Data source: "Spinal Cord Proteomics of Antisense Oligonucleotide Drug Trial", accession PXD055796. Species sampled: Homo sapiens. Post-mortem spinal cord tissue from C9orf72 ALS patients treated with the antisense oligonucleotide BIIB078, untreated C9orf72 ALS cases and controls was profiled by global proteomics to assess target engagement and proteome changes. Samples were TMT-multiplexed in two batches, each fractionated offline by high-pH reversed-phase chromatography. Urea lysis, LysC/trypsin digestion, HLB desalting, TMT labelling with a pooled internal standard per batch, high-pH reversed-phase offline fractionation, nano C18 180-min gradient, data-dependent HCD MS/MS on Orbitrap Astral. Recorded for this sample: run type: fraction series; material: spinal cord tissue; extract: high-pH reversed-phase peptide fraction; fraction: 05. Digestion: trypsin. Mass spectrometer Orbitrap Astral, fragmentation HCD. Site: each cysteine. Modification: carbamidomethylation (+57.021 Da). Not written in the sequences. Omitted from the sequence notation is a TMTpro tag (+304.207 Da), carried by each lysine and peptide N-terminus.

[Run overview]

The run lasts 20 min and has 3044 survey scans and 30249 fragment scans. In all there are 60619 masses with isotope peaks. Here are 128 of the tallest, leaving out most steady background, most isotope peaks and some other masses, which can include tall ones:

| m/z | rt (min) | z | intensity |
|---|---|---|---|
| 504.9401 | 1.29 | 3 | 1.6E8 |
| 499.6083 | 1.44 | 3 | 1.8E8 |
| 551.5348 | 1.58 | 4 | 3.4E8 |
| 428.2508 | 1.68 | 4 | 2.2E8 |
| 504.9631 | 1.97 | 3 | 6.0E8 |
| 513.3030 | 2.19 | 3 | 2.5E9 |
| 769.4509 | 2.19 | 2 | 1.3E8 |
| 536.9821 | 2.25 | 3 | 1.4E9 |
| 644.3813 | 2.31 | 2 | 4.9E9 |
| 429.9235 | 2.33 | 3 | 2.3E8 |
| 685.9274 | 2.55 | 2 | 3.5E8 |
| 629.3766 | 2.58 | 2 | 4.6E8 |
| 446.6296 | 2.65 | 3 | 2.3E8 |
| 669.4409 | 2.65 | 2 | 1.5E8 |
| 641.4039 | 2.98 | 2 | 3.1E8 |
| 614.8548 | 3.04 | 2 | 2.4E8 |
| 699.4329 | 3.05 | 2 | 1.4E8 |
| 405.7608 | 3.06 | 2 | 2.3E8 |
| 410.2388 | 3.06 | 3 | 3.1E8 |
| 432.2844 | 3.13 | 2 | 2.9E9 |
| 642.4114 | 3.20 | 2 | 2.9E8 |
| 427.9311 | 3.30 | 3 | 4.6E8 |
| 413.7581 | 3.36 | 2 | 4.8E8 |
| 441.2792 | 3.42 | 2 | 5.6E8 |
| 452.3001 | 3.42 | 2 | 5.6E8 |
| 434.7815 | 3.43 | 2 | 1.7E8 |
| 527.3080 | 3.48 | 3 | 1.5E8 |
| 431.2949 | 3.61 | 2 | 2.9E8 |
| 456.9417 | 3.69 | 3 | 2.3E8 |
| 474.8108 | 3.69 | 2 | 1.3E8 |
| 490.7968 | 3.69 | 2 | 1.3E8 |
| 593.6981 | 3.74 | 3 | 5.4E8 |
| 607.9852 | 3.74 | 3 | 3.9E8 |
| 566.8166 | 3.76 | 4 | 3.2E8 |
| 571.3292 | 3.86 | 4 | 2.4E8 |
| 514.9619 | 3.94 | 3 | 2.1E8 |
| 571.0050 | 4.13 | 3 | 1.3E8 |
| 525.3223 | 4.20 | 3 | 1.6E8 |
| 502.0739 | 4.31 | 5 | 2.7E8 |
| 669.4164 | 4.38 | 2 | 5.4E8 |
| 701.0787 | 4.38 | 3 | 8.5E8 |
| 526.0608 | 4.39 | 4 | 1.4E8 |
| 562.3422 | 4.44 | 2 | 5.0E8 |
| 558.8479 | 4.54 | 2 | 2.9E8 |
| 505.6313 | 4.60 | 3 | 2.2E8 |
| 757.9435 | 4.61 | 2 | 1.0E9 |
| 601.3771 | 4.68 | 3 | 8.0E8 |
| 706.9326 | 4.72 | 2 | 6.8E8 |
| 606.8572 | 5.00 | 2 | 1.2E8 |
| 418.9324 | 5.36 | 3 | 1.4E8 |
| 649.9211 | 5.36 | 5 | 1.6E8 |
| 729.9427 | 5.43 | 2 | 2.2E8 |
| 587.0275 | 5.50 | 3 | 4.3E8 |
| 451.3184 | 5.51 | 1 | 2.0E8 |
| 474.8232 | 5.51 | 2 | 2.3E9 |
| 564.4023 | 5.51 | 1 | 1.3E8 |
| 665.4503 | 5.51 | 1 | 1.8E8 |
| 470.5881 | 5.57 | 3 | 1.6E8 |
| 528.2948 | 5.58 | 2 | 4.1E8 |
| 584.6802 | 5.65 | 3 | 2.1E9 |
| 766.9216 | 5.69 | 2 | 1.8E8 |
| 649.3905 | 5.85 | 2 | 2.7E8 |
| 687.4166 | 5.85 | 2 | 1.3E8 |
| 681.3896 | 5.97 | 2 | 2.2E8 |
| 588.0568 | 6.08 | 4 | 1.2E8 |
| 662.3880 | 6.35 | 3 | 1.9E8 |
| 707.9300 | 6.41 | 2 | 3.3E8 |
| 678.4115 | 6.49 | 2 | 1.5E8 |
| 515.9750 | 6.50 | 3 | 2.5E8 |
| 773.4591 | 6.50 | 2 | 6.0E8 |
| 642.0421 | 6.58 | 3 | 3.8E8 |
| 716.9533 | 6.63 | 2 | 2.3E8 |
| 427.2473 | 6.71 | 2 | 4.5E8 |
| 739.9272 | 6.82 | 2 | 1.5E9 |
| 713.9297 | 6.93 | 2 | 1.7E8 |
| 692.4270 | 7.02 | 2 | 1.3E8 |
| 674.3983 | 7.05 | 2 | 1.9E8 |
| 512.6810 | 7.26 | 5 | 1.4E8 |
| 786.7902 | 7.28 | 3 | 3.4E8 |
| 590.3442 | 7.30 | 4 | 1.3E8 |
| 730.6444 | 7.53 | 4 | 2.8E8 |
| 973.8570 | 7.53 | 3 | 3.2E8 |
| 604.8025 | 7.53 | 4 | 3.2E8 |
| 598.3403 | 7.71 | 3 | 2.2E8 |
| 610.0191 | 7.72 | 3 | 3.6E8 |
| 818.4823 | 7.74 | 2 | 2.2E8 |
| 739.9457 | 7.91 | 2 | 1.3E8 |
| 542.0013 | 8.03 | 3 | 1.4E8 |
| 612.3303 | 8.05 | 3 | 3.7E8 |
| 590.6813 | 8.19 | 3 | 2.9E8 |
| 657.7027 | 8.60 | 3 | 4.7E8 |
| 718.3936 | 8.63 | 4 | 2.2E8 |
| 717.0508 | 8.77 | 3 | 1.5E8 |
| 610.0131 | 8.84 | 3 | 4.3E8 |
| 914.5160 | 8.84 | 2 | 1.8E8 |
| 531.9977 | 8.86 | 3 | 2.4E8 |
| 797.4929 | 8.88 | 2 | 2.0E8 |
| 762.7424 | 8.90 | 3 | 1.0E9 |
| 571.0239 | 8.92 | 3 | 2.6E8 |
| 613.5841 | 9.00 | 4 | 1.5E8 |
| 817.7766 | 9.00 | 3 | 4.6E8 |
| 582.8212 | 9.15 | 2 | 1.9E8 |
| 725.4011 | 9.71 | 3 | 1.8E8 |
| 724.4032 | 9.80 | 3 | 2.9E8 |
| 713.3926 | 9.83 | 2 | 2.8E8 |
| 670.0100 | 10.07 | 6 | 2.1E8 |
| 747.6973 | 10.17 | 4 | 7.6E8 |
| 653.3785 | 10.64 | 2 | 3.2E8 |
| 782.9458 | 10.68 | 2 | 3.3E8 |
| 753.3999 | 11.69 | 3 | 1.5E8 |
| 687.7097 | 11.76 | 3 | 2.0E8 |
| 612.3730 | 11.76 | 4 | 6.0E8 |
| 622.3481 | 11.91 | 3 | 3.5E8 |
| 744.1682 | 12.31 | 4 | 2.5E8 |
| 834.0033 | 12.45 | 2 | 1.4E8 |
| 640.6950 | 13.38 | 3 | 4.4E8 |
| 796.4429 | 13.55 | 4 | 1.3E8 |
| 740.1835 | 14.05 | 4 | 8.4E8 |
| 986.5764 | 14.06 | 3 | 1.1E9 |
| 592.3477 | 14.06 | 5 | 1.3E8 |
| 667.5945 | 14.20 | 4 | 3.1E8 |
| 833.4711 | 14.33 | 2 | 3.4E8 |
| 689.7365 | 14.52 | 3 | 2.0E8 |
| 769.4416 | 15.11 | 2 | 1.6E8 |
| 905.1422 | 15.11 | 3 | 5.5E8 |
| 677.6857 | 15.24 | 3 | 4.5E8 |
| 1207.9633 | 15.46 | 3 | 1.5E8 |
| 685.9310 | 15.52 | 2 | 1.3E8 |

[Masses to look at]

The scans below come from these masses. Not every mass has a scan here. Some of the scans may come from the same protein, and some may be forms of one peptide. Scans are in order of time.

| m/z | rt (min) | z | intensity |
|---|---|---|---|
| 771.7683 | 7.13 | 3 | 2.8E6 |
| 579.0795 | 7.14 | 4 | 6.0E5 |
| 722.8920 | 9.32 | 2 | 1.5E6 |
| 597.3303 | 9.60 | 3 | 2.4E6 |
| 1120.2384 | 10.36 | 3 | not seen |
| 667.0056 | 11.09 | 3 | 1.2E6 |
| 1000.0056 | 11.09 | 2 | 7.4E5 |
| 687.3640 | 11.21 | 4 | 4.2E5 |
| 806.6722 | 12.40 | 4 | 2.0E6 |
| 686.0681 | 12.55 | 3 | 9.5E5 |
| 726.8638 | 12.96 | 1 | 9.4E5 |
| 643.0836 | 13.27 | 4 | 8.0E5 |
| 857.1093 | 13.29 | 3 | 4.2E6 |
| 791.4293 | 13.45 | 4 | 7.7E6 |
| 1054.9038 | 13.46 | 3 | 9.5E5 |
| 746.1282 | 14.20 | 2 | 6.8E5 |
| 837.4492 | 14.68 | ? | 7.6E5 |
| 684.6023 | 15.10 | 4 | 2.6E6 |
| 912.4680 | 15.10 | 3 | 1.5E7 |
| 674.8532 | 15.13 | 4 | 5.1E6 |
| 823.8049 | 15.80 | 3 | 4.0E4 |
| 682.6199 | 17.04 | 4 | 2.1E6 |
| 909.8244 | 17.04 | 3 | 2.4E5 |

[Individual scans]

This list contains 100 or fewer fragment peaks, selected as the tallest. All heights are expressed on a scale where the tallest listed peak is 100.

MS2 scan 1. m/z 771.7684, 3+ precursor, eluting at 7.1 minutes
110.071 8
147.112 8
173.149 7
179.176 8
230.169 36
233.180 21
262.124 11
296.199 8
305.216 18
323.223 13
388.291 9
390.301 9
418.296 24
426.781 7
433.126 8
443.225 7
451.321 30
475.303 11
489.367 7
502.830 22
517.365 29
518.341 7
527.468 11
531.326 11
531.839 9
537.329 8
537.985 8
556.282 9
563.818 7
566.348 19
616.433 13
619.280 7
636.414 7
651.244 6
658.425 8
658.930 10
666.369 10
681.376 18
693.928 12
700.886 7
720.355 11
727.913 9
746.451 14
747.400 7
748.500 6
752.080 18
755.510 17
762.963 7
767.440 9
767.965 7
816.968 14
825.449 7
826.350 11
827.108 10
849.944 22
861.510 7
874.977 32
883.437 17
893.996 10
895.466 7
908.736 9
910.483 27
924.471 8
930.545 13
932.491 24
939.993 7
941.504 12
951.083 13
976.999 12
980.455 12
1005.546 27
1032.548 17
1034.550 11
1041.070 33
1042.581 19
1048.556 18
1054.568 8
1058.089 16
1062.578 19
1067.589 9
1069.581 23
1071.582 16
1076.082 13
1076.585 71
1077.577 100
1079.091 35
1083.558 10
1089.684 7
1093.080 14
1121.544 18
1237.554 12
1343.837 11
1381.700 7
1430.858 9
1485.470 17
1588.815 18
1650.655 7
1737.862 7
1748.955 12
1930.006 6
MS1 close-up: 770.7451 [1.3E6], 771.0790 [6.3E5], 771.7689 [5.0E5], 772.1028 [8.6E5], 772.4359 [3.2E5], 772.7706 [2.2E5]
ID: LVVRPYTPISSDDDK
Certainty: very high
Other contenders: nothing close
Source protein: NADH-cytochrome b5 reductase 3 (CYB5R3, P00387)
Peak assignments:
ion	m/z
intact tag	305.216
a1	390.301
b1	418.296
b5-NH3 2+	426.781
y1	451.321
a2	489.367
b2	517.365
y2	566.348
b3	616.433
y3	681.376
b4-NH3	755.510
b12 2+	816.968
y5	883.437
y14-NH3 2+	939.993
y7	1083.558
b9	1343.837
b10	1430.858

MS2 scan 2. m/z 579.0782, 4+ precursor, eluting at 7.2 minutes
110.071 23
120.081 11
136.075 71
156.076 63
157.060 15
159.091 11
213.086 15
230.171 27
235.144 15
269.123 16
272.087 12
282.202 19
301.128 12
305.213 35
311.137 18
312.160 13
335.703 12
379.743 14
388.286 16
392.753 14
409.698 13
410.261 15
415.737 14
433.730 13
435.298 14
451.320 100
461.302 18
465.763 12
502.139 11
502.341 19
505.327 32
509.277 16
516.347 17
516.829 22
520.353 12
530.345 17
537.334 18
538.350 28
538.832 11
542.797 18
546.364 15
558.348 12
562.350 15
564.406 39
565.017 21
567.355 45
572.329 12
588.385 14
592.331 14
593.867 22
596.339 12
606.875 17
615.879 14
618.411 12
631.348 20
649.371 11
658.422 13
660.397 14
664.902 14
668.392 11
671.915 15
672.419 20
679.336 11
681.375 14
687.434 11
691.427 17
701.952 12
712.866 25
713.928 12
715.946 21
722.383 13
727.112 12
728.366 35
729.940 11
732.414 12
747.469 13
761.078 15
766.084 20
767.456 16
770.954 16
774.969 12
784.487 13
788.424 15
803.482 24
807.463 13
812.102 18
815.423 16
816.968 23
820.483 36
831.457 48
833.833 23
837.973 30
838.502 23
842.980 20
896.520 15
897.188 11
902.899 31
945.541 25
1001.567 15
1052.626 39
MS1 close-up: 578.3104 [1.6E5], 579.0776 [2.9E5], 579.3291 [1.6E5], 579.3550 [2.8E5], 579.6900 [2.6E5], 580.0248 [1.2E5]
The same neutral mass as scan 1, in a different charge state and at about the same time. Shared peaks include scan 1's b12 2+, y1 and y3.
ID: LVVRPYTPISSDDDK
Certainty: very high
Other contenders: nothing close
Source protein: NADH-cytochrome b5 reductase 3 (CYB5R3, P00387)
Peak assignments:
ion	m/z
imm Y	136.075
intact tag	305.213
b5 2+	435.298
y1	451.320
b6 2+	516.829
b7-H2O 2+	558.348
b7 2+	567.355
b8-H2O 2+	606.875
b8 2+	615.879
b9 2+	672.419
y3	681.375
b12 2+	816.968

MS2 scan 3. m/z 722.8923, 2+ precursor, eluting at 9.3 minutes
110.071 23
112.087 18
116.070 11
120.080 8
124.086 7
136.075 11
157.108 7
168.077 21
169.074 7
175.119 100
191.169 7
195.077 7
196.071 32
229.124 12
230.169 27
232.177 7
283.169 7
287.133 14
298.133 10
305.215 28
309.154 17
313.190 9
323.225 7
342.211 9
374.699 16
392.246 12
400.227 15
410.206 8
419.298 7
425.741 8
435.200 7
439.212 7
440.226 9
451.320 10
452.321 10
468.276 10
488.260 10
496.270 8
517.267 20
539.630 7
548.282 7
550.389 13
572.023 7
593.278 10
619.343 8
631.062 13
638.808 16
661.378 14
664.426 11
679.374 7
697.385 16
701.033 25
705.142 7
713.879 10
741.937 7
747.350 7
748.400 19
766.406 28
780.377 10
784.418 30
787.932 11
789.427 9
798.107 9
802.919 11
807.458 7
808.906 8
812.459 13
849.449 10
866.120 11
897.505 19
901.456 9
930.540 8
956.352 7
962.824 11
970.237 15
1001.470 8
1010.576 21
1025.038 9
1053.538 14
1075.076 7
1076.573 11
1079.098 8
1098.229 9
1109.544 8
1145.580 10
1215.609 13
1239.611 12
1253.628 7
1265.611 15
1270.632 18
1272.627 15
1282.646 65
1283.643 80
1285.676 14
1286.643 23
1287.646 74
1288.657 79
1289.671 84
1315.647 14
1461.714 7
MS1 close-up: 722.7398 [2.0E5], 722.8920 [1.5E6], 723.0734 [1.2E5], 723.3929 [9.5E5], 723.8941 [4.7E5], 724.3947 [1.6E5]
ID: SGFTSLLMER
Certainty: very high
Other contenders: nothing close
Source protein: Tubulin alpha-1A chain (TUBA1A, Q71U36) (or a close relative)
Peak assignments:
ion	m/z
imm R-NH3	112.087
imm F	120.080
y1-H2O	157.108
y1	175.119
y2-NH3	287.133
intact tag	305.215
y6 2+	374.699
b1	392.246
y3	435.200
y4	548.282
y5	661.378
b4-H2O	679.374
b4	697.385
prec-H2O 2+	713.879
y6	748.400
b5-H2O	766.406
b5	784.418
y7	849.449
b6	897.505
b7	1010.576
y9	1053.538

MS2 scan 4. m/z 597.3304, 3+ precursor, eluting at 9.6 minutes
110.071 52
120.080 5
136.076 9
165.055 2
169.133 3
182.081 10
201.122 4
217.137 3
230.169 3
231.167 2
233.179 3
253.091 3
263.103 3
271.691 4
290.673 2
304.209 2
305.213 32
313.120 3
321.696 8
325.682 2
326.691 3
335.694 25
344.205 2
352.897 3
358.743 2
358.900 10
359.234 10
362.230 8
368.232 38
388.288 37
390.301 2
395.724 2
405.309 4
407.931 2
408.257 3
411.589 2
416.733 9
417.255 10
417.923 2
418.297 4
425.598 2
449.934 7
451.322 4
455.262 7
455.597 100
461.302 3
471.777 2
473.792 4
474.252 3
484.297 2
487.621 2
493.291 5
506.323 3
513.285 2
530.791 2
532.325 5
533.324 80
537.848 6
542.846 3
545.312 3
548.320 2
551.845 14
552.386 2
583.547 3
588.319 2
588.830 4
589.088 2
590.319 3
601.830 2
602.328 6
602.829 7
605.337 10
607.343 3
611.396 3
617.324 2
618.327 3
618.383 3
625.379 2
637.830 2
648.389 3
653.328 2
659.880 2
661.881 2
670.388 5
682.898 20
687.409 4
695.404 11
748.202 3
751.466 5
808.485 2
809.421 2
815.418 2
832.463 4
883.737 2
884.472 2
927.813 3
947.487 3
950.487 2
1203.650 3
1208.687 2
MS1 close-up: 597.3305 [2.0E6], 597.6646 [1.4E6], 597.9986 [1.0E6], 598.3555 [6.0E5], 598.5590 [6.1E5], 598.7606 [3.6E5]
ID: LDHKFDLMY
Certainty: very high
Other contenders: nothing close
Source protein: Tubulin alpha-1A chain (TUBA1A, Q71U36) (or a close relative)
Peak assignments:
ion	m/z
imm H	110.071
imm F	120.080
imm Y	136.076
y1	182.081
intact tag	305.213
y2	313.120
b3-H2O 2+	326.691
b3 2+	335.694
a1	390.301
b1	418.297
b2	533.324
b4 2+	551.845
b5 2+	625.379
b3	670.388
b6 2+	682.898
internal-KFD	695.404
internal-KFDL	808.485
internal-DHKF	832.463

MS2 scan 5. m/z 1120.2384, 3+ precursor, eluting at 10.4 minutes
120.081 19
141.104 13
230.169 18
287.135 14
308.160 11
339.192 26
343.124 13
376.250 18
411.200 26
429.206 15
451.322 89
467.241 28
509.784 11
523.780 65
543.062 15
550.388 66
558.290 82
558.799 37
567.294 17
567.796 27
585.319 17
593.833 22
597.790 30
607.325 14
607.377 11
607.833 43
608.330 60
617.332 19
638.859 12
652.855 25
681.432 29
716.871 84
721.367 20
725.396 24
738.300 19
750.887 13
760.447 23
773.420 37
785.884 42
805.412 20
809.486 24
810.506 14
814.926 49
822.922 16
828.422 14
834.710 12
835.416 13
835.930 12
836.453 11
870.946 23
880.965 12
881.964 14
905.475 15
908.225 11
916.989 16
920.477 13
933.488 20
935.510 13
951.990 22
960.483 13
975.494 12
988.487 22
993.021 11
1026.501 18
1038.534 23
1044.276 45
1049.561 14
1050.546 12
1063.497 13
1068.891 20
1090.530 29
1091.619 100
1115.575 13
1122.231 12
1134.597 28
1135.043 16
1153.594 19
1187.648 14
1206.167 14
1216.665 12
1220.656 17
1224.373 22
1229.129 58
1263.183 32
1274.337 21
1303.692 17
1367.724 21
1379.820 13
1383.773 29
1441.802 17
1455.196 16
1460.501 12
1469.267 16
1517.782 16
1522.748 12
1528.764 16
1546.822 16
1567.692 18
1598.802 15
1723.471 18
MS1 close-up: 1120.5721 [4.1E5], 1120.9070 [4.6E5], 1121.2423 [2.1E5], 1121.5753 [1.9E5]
ID: AYHEQLSVAEITNACFEPANQMVK
Certainty: very high
Other contenders: nothing close
Source protein: Tubulin alpha-1A chain (TUBA1A, Q71U36) (or a close relative)
Peak assignments:
ion	m/z
imm F	120.081
internal-TNA	287.135
b1	376.250
internal-PANQ	411.200
y1	451.322
b5 2+	467.241
b6 2+	523.780
y2	550.388
b7-H2O 2+	558.290
b7 2+	567.294
b8-H2O 2+	607.833
b8-NH3 2+	608.330
y3	681.432
b10 2+	716.871
b11 2+	773.420
b4	805.412
y4	809.486
b12-H2O 2+	814.926
b13 2+	880.965
a5	905.475
b5	933.488
y7	1091.619
b7-H2O	1115.575
y8	1220.656
b9	1303.692
y9	1367.724
y11	1598.802

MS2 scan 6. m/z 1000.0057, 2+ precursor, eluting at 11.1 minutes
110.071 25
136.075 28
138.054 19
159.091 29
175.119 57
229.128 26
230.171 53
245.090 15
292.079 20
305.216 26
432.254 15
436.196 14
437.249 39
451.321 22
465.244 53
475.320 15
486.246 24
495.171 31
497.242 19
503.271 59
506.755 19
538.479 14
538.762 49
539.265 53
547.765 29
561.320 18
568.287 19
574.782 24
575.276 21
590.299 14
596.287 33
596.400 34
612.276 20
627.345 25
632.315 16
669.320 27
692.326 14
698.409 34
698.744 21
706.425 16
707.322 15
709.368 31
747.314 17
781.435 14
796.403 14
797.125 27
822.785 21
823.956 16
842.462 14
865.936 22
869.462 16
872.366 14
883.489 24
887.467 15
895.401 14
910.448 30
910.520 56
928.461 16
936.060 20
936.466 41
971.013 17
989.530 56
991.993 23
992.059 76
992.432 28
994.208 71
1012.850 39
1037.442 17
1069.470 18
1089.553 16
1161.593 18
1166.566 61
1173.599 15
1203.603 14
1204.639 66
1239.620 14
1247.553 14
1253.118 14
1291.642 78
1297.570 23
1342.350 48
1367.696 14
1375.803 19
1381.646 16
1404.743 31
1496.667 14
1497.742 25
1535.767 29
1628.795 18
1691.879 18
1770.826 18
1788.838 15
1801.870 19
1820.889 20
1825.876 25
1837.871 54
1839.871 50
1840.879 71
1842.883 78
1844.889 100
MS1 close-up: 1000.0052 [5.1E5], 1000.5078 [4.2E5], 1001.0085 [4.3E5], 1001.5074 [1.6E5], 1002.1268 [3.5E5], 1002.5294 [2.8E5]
ID: CMLSNTTAIAEAWAR
Certainty: very high
Other contenders: nothing close
Source protein: Tubulin alpha-1A chain (TUBA1A, Q71U36) (or a close relative)
Peak assignments:
ion	m/z
imm W	159.091
y1	175.119
y2-NH3	229.128
intact tag	305.216
a1	437.249
b1	465.244
y4-NH3	486.246
y4	503.271
a2	568.287
b2	596.287
y5	632.315
b3	709.368
b4	796.403
y8-H2O	869.462
y8	887.467
b5	910.448
y10	1089.553
b8-NH3	1166.566
y11	1203.603
b10	1367.696

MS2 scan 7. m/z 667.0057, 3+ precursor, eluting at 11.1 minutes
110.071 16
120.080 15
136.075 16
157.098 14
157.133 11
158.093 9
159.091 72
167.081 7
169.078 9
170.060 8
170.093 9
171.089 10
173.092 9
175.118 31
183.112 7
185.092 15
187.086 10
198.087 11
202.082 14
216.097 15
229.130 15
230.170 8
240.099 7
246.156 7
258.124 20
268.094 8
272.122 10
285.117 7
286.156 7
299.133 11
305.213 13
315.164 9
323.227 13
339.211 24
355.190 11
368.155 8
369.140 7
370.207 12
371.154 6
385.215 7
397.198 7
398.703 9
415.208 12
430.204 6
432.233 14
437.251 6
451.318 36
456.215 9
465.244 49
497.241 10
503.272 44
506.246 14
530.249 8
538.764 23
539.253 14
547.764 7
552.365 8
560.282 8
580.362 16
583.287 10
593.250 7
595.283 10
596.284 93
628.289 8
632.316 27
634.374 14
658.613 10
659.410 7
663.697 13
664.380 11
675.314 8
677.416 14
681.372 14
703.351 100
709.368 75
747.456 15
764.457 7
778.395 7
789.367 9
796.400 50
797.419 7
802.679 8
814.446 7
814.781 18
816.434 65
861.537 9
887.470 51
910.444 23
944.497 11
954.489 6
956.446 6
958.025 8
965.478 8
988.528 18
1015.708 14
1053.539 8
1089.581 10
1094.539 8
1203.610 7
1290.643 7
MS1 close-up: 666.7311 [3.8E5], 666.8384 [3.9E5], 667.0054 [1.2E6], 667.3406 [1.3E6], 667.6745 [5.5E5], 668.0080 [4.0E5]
Same neutral mass as scan 6, in a different charge state and at about the same time. Shared peaks include scan 6's b3, b4, b5, y1, y4, y5, y8 and y11.
ID: CMLSNTTAIAEAWAR
Certainty: very high
Other contenders: nothing close
Source protein: Tubulin alpha-1A chain (TUBA1A, Q71U36) (or a close relative)
Peak assignments:
ion	m/z
y1-NH3	158.093
imm W	159.091
internal-TA	173.092
y1	175.118
internal-NT-H2O	198.087
internal-SN	202.082
internal-NT	216.097
y2-NH3	229.130
y2	246.156
internal-AW	258.124
internal-AEA	272.122
intact tag	305.213
internal-LSN	315.164
y3-NH3	415.208
y3	432.233
a1	437.251
b1	465.244
y4	503.272
b2	596.284
y5	632.316
a3	681.372
y6	703.351
b3	709.368
b4-H2O	778.395
b4	796.400
y7	816.434
y8	887.470
b5	910.444
y9	988.528
y11	1203.610
y12	1290.643

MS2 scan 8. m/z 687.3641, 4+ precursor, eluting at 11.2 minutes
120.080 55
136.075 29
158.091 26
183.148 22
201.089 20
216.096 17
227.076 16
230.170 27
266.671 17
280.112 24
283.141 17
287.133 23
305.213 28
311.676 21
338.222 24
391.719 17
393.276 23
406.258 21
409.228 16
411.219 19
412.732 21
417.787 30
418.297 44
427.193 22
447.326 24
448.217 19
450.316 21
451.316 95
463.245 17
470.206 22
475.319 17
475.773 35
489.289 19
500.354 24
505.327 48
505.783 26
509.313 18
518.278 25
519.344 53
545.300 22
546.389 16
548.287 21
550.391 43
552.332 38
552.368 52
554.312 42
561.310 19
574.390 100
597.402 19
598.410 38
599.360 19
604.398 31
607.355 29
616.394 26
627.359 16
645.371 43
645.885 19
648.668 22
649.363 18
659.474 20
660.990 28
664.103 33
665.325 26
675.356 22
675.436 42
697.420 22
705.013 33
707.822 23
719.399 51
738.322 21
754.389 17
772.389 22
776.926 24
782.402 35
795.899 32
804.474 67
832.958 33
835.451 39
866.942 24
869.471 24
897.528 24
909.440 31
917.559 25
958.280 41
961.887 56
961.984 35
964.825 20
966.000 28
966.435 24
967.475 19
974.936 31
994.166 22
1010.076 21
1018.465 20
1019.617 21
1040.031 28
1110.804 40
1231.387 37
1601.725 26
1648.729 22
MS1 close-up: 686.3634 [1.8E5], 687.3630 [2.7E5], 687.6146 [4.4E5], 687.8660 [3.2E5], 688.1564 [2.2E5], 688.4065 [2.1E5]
ID: LSVAEITNACFEPANQM[Oxidation]VK
Certainty: very high
Other contenders: nothing close
Source protein: Tubulin alpha-1A chain (TUBA1A, Q71U36) (or a close relative)
Peak assignments:
ion	m/z
imm F	120.080
intact tag	305.213
b1	418.297
y1	451.316
b2	505.327
y6 2+	505.783
y2	550.391
y7 2+	554.312
b3	604.398
b4	675.436
y3	697.420
y10 2+	772.389
b5	804.474
b6	917.559

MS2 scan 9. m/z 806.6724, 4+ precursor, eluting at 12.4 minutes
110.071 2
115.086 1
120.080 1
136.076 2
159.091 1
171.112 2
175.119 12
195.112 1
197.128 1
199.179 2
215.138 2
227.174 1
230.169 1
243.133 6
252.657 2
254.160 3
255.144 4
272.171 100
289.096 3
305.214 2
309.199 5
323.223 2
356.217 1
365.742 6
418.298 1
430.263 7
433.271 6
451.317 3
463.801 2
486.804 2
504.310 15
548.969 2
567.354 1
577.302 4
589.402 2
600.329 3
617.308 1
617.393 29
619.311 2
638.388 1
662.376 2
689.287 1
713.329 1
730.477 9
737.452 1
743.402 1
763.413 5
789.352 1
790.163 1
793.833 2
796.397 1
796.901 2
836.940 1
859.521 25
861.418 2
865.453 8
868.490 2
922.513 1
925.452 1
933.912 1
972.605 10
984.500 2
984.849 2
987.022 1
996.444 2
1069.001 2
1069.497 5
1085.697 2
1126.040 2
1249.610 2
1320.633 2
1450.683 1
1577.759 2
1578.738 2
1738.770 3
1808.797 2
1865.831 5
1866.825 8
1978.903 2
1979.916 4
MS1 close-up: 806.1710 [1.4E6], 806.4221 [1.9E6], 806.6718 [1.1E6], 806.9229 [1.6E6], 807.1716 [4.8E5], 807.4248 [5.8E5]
ID: QALLELLGACQEAPRPHLGEFEADPR isolated at M+2
Certainty: high
Other contenders: nothing close
Source protein: UMP-CMP kinase 2, mitochondrial (CMPK2, Q5EBM0)
Peak assignments:
ion	m/z
imm H	110.071
imm F	120.080
internal-LG	171.112
y1	175.119
internal-LL-CO	199.179
internal-LE-CO	215.138
internal-LL	227.174
internal-LE	243.133
y2-H2O	254.160
y2-NH3	255.144
y2	272.171
internal-CQ	289.096
intact tag	305.214
internal-LLE	356.217
b1	433.271
b2	504.310
a3	589.402
b3	617.393
b4	730.477
y14 2+	796.397
y14 2+ isotope	796.901
b5	859.521
b6	972.605
y19 2+	1069.001
y19 2+ isotope	1069.497
b7	1085.697

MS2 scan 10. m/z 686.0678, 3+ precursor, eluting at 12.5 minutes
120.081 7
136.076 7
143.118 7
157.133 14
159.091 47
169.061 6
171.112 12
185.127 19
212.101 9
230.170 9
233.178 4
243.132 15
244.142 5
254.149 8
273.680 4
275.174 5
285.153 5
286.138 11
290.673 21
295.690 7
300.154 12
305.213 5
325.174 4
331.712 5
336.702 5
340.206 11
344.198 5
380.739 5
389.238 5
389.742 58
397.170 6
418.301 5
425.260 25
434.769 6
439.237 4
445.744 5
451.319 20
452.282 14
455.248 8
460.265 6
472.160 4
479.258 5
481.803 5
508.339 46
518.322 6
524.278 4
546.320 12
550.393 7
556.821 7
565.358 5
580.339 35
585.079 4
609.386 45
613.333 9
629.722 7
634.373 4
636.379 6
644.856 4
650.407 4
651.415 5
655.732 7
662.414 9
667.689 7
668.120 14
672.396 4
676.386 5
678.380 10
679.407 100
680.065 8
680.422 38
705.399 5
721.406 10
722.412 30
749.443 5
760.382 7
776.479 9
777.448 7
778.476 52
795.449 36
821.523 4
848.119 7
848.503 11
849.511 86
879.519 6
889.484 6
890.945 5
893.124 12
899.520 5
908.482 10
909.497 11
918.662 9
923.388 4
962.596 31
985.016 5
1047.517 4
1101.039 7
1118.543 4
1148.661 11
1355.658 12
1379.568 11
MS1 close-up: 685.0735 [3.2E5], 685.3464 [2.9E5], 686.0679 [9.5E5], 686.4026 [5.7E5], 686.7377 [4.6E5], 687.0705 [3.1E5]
ID: FQVVAIEGLDATGK
Certainty: very high
Other contenders: nothing close
Source protein: UMP-CMP kinase 2, mitochondrial (CMPK2, Q5EBM0)
Peak assignments:
ion	m/z
imm F	120.081
internal-VA-CO	143.118
internal-AI-CO	157.133
internal-VA	171.112
internal-AI	185.127
internal-IE	243.132
internal-GLD	286.138
internal-IEG	300.154
intact tag	305.213
y4-H2O 2+	331.712
y1	451.319
b1	452.282
y2	508.339
b2	580.339
y3	609.386
a3	651.415
y4-H2O	662.414
b3	679.407
prec-H2O 3+	680.065
y4	680.422
b4	778.476
y5	795.449
b5	849.511
b6	962.596
b8	1148.661

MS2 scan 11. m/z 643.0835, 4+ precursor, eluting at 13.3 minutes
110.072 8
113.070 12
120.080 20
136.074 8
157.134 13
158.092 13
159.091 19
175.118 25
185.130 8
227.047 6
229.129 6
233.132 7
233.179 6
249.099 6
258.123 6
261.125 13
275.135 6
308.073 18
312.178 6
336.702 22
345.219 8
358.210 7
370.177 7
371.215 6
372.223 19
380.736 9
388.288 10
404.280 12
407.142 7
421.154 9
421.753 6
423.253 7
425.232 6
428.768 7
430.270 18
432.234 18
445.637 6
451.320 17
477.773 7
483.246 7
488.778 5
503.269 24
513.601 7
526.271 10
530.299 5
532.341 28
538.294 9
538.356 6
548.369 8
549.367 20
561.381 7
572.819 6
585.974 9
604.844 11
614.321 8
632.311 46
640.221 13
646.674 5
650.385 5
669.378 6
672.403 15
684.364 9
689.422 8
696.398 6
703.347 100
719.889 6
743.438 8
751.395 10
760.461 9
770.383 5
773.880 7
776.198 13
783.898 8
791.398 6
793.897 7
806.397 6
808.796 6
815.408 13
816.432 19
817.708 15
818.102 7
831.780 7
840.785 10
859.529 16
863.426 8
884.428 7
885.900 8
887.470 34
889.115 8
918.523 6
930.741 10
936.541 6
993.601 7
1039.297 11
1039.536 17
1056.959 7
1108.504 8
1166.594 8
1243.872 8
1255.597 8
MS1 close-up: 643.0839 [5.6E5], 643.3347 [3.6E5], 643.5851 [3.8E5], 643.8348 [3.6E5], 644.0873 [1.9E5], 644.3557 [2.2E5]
Against scan 6, this peptide measures about 570.31 Da heavier. Recurring here: that scan's y1, y4, y5 and y8. Moved by the same mass: scan 6's b2 to 1166.594 (b7 here).
ID: VQR[Deamidated]AVCM[Oxidation]LSNTTAIAEAWAR
Certainty: high
Other contenders: nothing close
Source protein: Tubulin alpha-1A chain (TUBA1A, Q71U36) (or a close relative)
Peak assignments:
ion	m/z
internal-AI-CO	157.134
y1-NH3	158.092
imm W	159.091
y1	175.118
internal-AI	185.130
y2-NH3	229.129
internal-M[Oxidation]L-CO	233.132
internal-AW	258.123
internal-M[Oxidation]L	261.125
internal-CM[Oxidation]	308.073
b3-NH3 2+	336.702
b3 2+	345.219
b4-NH3 2+	372.223
b4 2+	380.736
b1	404.280
internal-VCM[Oxidation]	407.142
internal-CM[Oxidation]L	421.154
b5-NH3 2+	421.753
b5 2+	430.270
y3	432.234
y4	503.269
b2	532.341
y5	632.311
b3-NH3	672.403
b3	689.422
y6	703.347
b4-NH3	743.438
b4	760.461
b11 2+	791.398
y7	816.432
b5	859.529
y8	887.470
b7	1166.594

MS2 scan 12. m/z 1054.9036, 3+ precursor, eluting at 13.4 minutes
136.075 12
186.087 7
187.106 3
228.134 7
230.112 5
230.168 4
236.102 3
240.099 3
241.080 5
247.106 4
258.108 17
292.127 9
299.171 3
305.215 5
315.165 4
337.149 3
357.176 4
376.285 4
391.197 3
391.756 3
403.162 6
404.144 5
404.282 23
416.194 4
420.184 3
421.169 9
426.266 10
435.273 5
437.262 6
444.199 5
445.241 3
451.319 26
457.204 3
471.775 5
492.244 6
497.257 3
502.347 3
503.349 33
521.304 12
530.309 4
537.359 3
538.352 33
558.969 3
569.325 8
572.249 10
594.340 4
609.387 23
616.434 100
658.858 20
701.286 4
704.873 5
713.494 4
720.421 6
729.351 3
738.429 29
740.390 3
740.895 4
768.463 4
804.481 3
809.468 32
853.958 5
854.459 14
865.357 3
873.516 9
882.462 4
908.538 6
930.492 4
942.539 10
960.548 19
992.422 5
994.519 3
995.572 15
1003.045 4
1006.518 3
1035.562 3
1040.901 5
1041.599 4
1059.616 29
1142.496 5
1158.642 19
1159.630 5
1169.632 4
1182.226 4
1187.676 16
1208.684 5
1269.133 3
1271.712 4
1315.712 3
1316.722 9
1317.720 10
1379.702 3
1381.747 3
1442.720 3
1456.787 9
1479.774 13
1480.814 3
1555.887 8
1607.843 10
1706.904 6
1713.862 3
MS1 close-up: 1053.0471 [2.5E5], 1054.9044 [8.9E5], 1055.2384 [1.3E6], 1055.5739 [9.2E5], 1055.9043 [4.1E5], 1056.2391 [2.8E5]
ID: VVLPCSVQEYQVGQLYSVAEASK
Certainty: very high
Other contenders: nothing close
Source protein: Phosphatidylinositol transfer protein beta isoform (PITPNB, P48739)
Peak assignments:
ion	m/z
imm Y	136.075
internal-GQ	186.087
internal-SV	187.106
internal-VQ	228.134
internal-QE-CO	230.112
internal-QE-H2O	240.099
internal-QE	258.108
internal-YQ	292.127
internal-GQL	299.171
intact tag	305.215
internal-SVQ	315.165
internal-VQE	357.176
a1	376.285
internal-YQV	391.197
internal-QEY-H2O	403.162
b1	404.282
internal-QEY	421.169
y1	451.319
internal-QLYS	492.244
b2	503.349
y2	538.352
internal-PCSVQ	572.249
y3	609.387
b3	616.434
b4	713.494
y4-H2O	720.421
y4	738.429
y5	809.468
b5	873.516
y6	908.538
b6-H2O	942.539
b6	960.548
y7	995.572
b7-H2O	1041.599
b7	1059.616
y8	1158.642
b8	1187.676
y9	1271.712
b9	1316.722
b9 isotope	1317.720
y10-H2O	1381.747
y11	1456.787
b10	1479.774
b11	1607.843
b12	1706.904

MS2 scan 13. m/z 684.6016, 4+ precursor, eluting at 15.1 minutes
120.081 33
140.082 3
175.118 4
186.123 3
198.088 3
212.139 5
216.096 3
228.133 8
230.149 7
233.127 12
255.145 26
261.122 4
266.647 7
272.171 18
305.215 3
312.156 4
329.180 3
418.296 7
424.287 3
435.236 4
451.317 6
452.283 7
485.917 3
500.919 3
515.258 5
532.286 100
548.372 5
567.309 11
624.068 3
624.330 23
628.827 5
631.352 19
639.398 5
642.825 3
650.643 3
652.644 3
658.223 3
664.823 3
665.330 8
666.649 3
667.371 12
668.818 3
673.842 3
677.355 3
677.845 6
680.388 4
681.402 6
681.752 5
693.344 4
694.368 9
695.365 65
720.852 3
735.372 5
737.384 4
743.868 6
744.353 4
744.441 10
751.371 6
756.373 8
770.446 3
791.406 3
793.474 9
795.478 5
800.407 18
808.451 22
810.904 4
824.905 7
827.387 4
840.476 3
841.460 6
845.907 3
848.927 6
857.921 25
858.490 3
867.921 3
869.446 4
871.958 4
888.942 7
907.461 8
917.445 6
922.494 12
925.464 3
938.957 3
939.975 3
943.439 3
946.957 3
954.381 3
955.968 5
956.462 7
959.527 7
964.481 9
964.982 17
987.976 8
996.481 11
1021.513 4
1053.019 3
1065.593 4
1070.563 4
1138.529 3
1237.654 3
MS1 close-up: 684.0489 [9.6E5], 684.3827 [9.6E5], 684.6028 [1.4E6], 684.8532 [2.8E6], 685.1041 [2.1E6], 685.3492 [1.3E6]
ID: FDGALNVDLTEFQTNLVPYPR plus a sodium ion in place of a proton (+21.982 Da), site not determined
Certainty: high
Other contenders: nothing close
Source protein: Tubulin alpha-1A chain (TUBA1A, Q71U36) (or a close relative)
Peak assignments:
ion	m/z
imm F	120.081
y1	175.118
internal-TN-H2O	198.088
internal-TN	216.096
internal-LN	228.133
internal-PY-CO	233.127
y2-NH3	255.145
internal-PY	261.122
y4 2+	266.647
y2	272.171
intact tag	305.215
internal-TNL	329.180
a1	424.287
y3	435.236
b1	452.283
y4-NH3	515.258
y4	532.286
b2	567.309
b3	624.330
y5	631.352
a4	667.371
b4-H2O	677.355
y11 2+	693.344
b4	695.365
y12 2+	743.868
y6	744.441
y13-H2O 2+	791.406
y13 2+	800.407
b5	808.451
y7-NH3	841.460
y14-H2O 2+	848.927
y14 2+	857.921
y7	858.490
y15 2+	907.461
b6	922.494
y16-NH3 2+	955.968
y16-NH3 2+ isotope	956.462
y8	959.527
y16 2+	964.481
y16 2+ isotope	964.982
y9-NH3	1070.563

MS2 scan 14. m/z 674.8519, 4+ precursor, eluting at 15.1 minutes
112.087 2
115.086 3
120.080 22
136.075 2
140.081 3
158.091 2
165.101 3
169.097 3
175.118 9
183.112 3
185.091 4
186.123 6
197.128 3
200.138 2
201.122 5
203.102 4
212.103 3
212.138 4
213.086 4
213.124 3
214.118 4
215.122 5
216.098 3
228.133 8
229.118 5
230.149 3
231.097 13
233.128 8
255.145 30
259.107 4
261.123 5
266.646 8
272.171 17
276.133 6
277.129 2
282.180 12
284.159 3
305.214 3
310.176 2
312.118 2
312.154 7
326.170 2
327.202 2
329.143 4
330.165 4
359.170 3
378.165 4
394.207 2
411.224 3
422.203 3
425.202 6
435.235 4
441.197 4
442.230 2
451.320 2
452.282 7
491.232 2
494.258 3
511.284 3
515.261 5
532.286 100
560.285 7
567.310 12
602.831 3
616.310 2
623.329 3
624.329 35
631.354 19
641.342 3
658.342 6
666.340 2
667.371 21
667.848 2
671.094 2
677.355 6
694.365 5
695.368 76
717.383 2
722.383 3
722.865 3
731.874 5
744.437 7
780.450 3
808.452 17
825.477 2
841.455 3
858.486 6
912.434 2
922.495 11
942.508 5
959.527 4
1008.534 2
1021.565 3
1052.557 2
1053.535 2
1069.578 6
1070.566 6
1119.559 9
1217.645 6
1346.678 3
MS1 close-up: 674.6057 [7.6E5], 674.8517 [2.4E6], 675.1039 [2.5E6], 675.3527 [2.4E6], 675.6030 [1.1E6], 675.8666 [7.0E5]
Against scan 13, this peptide measures about 39.00 Da lighter. Recurring here: that scan's y2, y3, y4, y4 2+, y5, y6, y7 and y8.
ID: FDGALNVDLTEFQ[Ammonia-loss]TNLVPYPR
Certainty: moderate
Other contenders: nothing close
Source protein: Tubulin alpha-1A chain (TUBA1A, Q71U36) (or a close relative), if the peptide is right
Peak assignments:
ion	m/z
imm R-NH3	112.087
imm F	120.080
imm Y	136.075
y1-NH3	158.091
y1	175.118
internal-Q[Ammonia-loss]T-CO	185.091
internal-NV-CO	186.123
internal-VP	197.128
internal-LN-CO	200.138
internal-DL-CO	201.122
internal-TE-CO	203.102
internal-Q[Ammonia-loss]T	213.086
internal-NV	214.118
internal-TN	216.098
internal-LN	228.133
internal-DL	229.118
internal-TE	231.097
internal-PY-CO	233.128
y2-NH3	255.145
internal-FQ[Ammonia-loss]	259.107
internal-PY	261.123
y4 2+	266.646
y2	272.171
intact tag	305.214
internal-DLT-H2O	312.154
internal-LNV	327.202
internal-NVD	329.143
internal-DLT	330.165
internal-TEF	378.165
y3	435.235
internal-LNVD	442.230
b1	452.282
y4-NH3	515.261
y4	532.286
b2	567.310
b3	624.329
y5	631.354
a4	667.371
b4-H2O	677.355
b4	695.368
y6	744.437
b5	808.452
y7-NH3	841.455
y7	858.486
b6	922.495
y8-NH3	942.508
y8	959.527
b7	1021.565
y9-H2O	1052.557
y9-NH3	1053.535
y9	1070.566
b8-NH3	1119.559
y10	1217.645
y11	1346.678

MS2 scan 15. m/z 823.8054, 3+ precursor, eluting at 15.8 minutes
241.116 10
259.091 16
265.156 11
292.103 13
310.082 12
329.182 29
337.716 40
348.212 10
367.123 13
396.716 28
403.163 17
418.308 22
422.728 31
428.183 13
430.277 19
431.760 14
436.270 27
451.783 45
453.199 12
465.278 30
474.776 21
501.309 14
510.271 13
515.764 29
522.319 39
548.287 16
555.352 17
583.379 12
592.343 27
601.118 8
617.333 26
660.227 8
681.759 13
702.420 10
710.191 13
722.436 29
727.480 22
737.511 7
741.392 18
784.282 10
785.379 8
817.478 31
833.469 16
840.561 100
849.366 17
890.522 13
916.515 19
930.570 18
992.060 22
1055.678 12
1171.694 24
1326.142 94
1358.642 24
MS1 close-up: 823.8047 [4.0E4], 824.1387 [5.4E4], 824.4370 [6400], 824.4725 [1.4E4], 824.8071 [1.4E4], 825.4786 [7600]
ID: IHFGGLIEEDDVILLAAALR
Certainty: high
Other contenders: nothing close
Source protein: Monofunctional C1-tetrahydrofolate synthase, mitochondrial (MTHFD1L, Q6UB35)
Peak assignments:
ion	m/z
y4	430.277
b6 2+	465.278
y5	501.309
b2	555.352
b3	702.420
y7	727.480
y8	840.561
b8	1171.694

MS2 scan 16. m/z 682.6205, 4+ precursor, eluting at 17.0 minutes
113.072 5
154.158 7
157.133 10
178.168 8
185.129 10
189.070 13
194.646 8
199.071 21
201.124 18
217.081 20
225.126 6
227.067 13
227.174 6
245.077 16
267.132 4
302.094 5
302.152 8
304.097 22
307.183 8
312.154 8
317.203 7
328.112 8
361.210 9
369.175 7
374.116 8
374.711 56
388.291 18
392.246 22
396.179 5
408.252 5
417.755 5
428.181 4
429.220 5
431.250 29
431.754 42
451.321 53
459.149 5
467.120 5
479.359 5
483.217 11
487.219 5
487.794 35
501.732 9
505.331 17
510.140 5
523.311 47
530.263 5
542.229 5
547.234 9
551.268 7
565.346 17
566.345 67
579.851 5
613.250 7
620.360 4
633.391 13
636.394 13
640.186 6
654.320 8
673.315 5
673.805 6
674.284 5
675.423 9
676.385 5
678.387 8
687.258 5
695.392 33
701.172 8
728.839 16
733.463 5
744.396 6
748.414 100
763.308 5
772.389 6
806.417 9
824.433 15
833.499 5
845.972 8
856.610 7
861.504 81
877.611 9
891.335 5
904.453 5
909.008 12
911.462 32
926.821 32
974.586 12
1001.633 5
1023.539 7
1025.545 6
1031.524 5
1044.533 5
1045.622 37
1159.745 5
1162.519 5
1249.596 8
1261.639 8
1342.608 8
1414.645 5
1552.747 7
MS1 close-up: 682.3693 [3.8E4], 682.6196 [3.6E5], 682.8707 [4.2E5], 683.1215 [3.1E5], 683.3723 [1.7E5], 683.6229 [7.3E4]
ID: SLQDIIAILGMDELSEEDK
Certainty: very high
Other contenders: nothing close
Source protein: ATP synthase F(1) complex subunit beta, mitochondrial (ATP5F1B, P06576)
Peak assignments:
ion	m/z
internal-LGM	302.152
internal-GMD	304.097
b1	392.246
y1	451.321
b2	505.331
y2	566.345
b3	633.391
y3	695.392
y10 2+	728.839
b4	748.414
y4-H2O	806.417
y4	824.433
b5	861.504
y5	911.462
b6	974.586
b7	1045.622
y11-NH3	1552.747

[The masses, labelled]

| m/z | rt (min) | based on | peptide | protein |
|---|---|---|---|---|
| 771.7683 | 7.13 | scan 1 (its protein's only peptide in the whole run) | LVVRPYTPISSDDDK | CYB5R3 (rests on one peptide) |
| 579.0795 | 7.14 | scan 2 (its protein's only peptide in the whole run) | LVVRPYTPISSDDDK | CYB5R3 (rests on one peptide) |
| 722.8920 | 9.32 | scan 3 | SGFTSLLMER | TUBA1A (or a close relative) |
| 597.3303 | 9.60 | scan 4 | LDHKFDLMY | TUBA1A (or a close relative) |
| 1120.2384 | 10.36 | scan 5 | AYHEQLSVAEITNACFEPANQMVK | TUBA1A (or a close relative) |
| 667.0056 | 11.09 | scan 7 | CMLSNTTAIAEAWAR | TUBA1A (or a close relative) |
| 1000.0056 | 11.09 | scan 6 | CMLSNTTAIAEAWAR | TUBA1A (or a close relative) |
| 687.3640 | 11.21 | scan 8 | LSVAEITNACFEPANQM[Oxidation]VK | TUBA1A (or a close relative) |
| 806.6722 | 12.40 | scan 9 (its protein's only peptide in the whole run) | QALLELLGACQEAPRPHLGEFEADPR isolated at M+2 | CMPK2 (rests on one peptide) |
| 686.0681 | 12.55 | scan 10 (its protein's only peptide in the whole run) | FQVVAIEGLDATGK | CMPK2 (rests on one peptide) |
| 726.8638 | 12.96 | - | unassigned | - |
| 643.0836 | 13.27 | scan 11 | VQR[Deamidated]AVCM[Oxidation]LSNTTAIAEAWAR | TUBA1A (or a close relative) |
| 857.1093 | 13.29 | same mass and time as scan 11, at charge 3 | VQR[Deamidated]AVCM[Oxidation]LSNTTAIAEAWAR | TUBA1A (or a close relative) |
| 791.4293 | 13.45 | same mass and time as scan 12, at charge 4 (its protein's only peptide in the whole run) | VVLPCSVQEYQVGQLYSVAEASK | PITPNB (rests on one peptide) |
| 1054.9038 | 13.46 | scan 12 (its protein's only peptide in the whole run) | VVLPCSVQEYQVGQLYSVAEASK | PITPNB (rests on one peptide) |
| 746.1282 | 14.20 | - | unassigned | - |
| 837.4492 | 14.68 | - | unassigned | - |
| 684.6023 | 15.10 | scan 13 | FDGALNVDLTEFQTNLVPYPR, carrying a sodium ion in place of a proton (+21.982 Da) at an undetermined site | TUBA1A (or a close relative) |
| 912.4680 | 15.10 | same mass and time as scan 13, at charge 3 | FDGALNVDLTEFQTNLVPYPR + a sodium ion in place of a proton (+21.982 Da) (site open) | TUBA1A (or a close relative) |
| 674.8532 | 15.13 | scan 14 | FDGALNVDLTEFQ[Ammonia-loss]TNLVPYPR (uncertain) | TUBA1A (or a close relative), if the peptide is right |
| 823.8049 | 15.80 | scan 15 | IHFGGLIEEDDVILLAAALR | MTHFD1L |
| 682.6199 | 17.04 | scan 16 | SLQDIIAILGMDELSEEDK | ATP5F1B |
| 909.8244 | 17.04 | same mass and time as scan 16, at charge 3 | SLQDIIAILGMDELSEEDK | ATP5F1B |

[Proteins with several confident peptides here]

- Scans 3, 4, 5, 6, 7, 8, 11 and 13: 7 peptides of Tubulin alpha-1A chain (TUBA1A, Q71U36). These scans cover residues 147-156, 244-264, 281-304 and 371-399 of its 451 residues. Each could also come from a close relative. Scan 14 may belong here too.
- Scans 9 and 10: 2 peptides of UMP-CMP kinase 2, mitochondrial (CMPK2, Q5EBM0). These scans cover residues 144-169 and 252-265 of its 449 residues.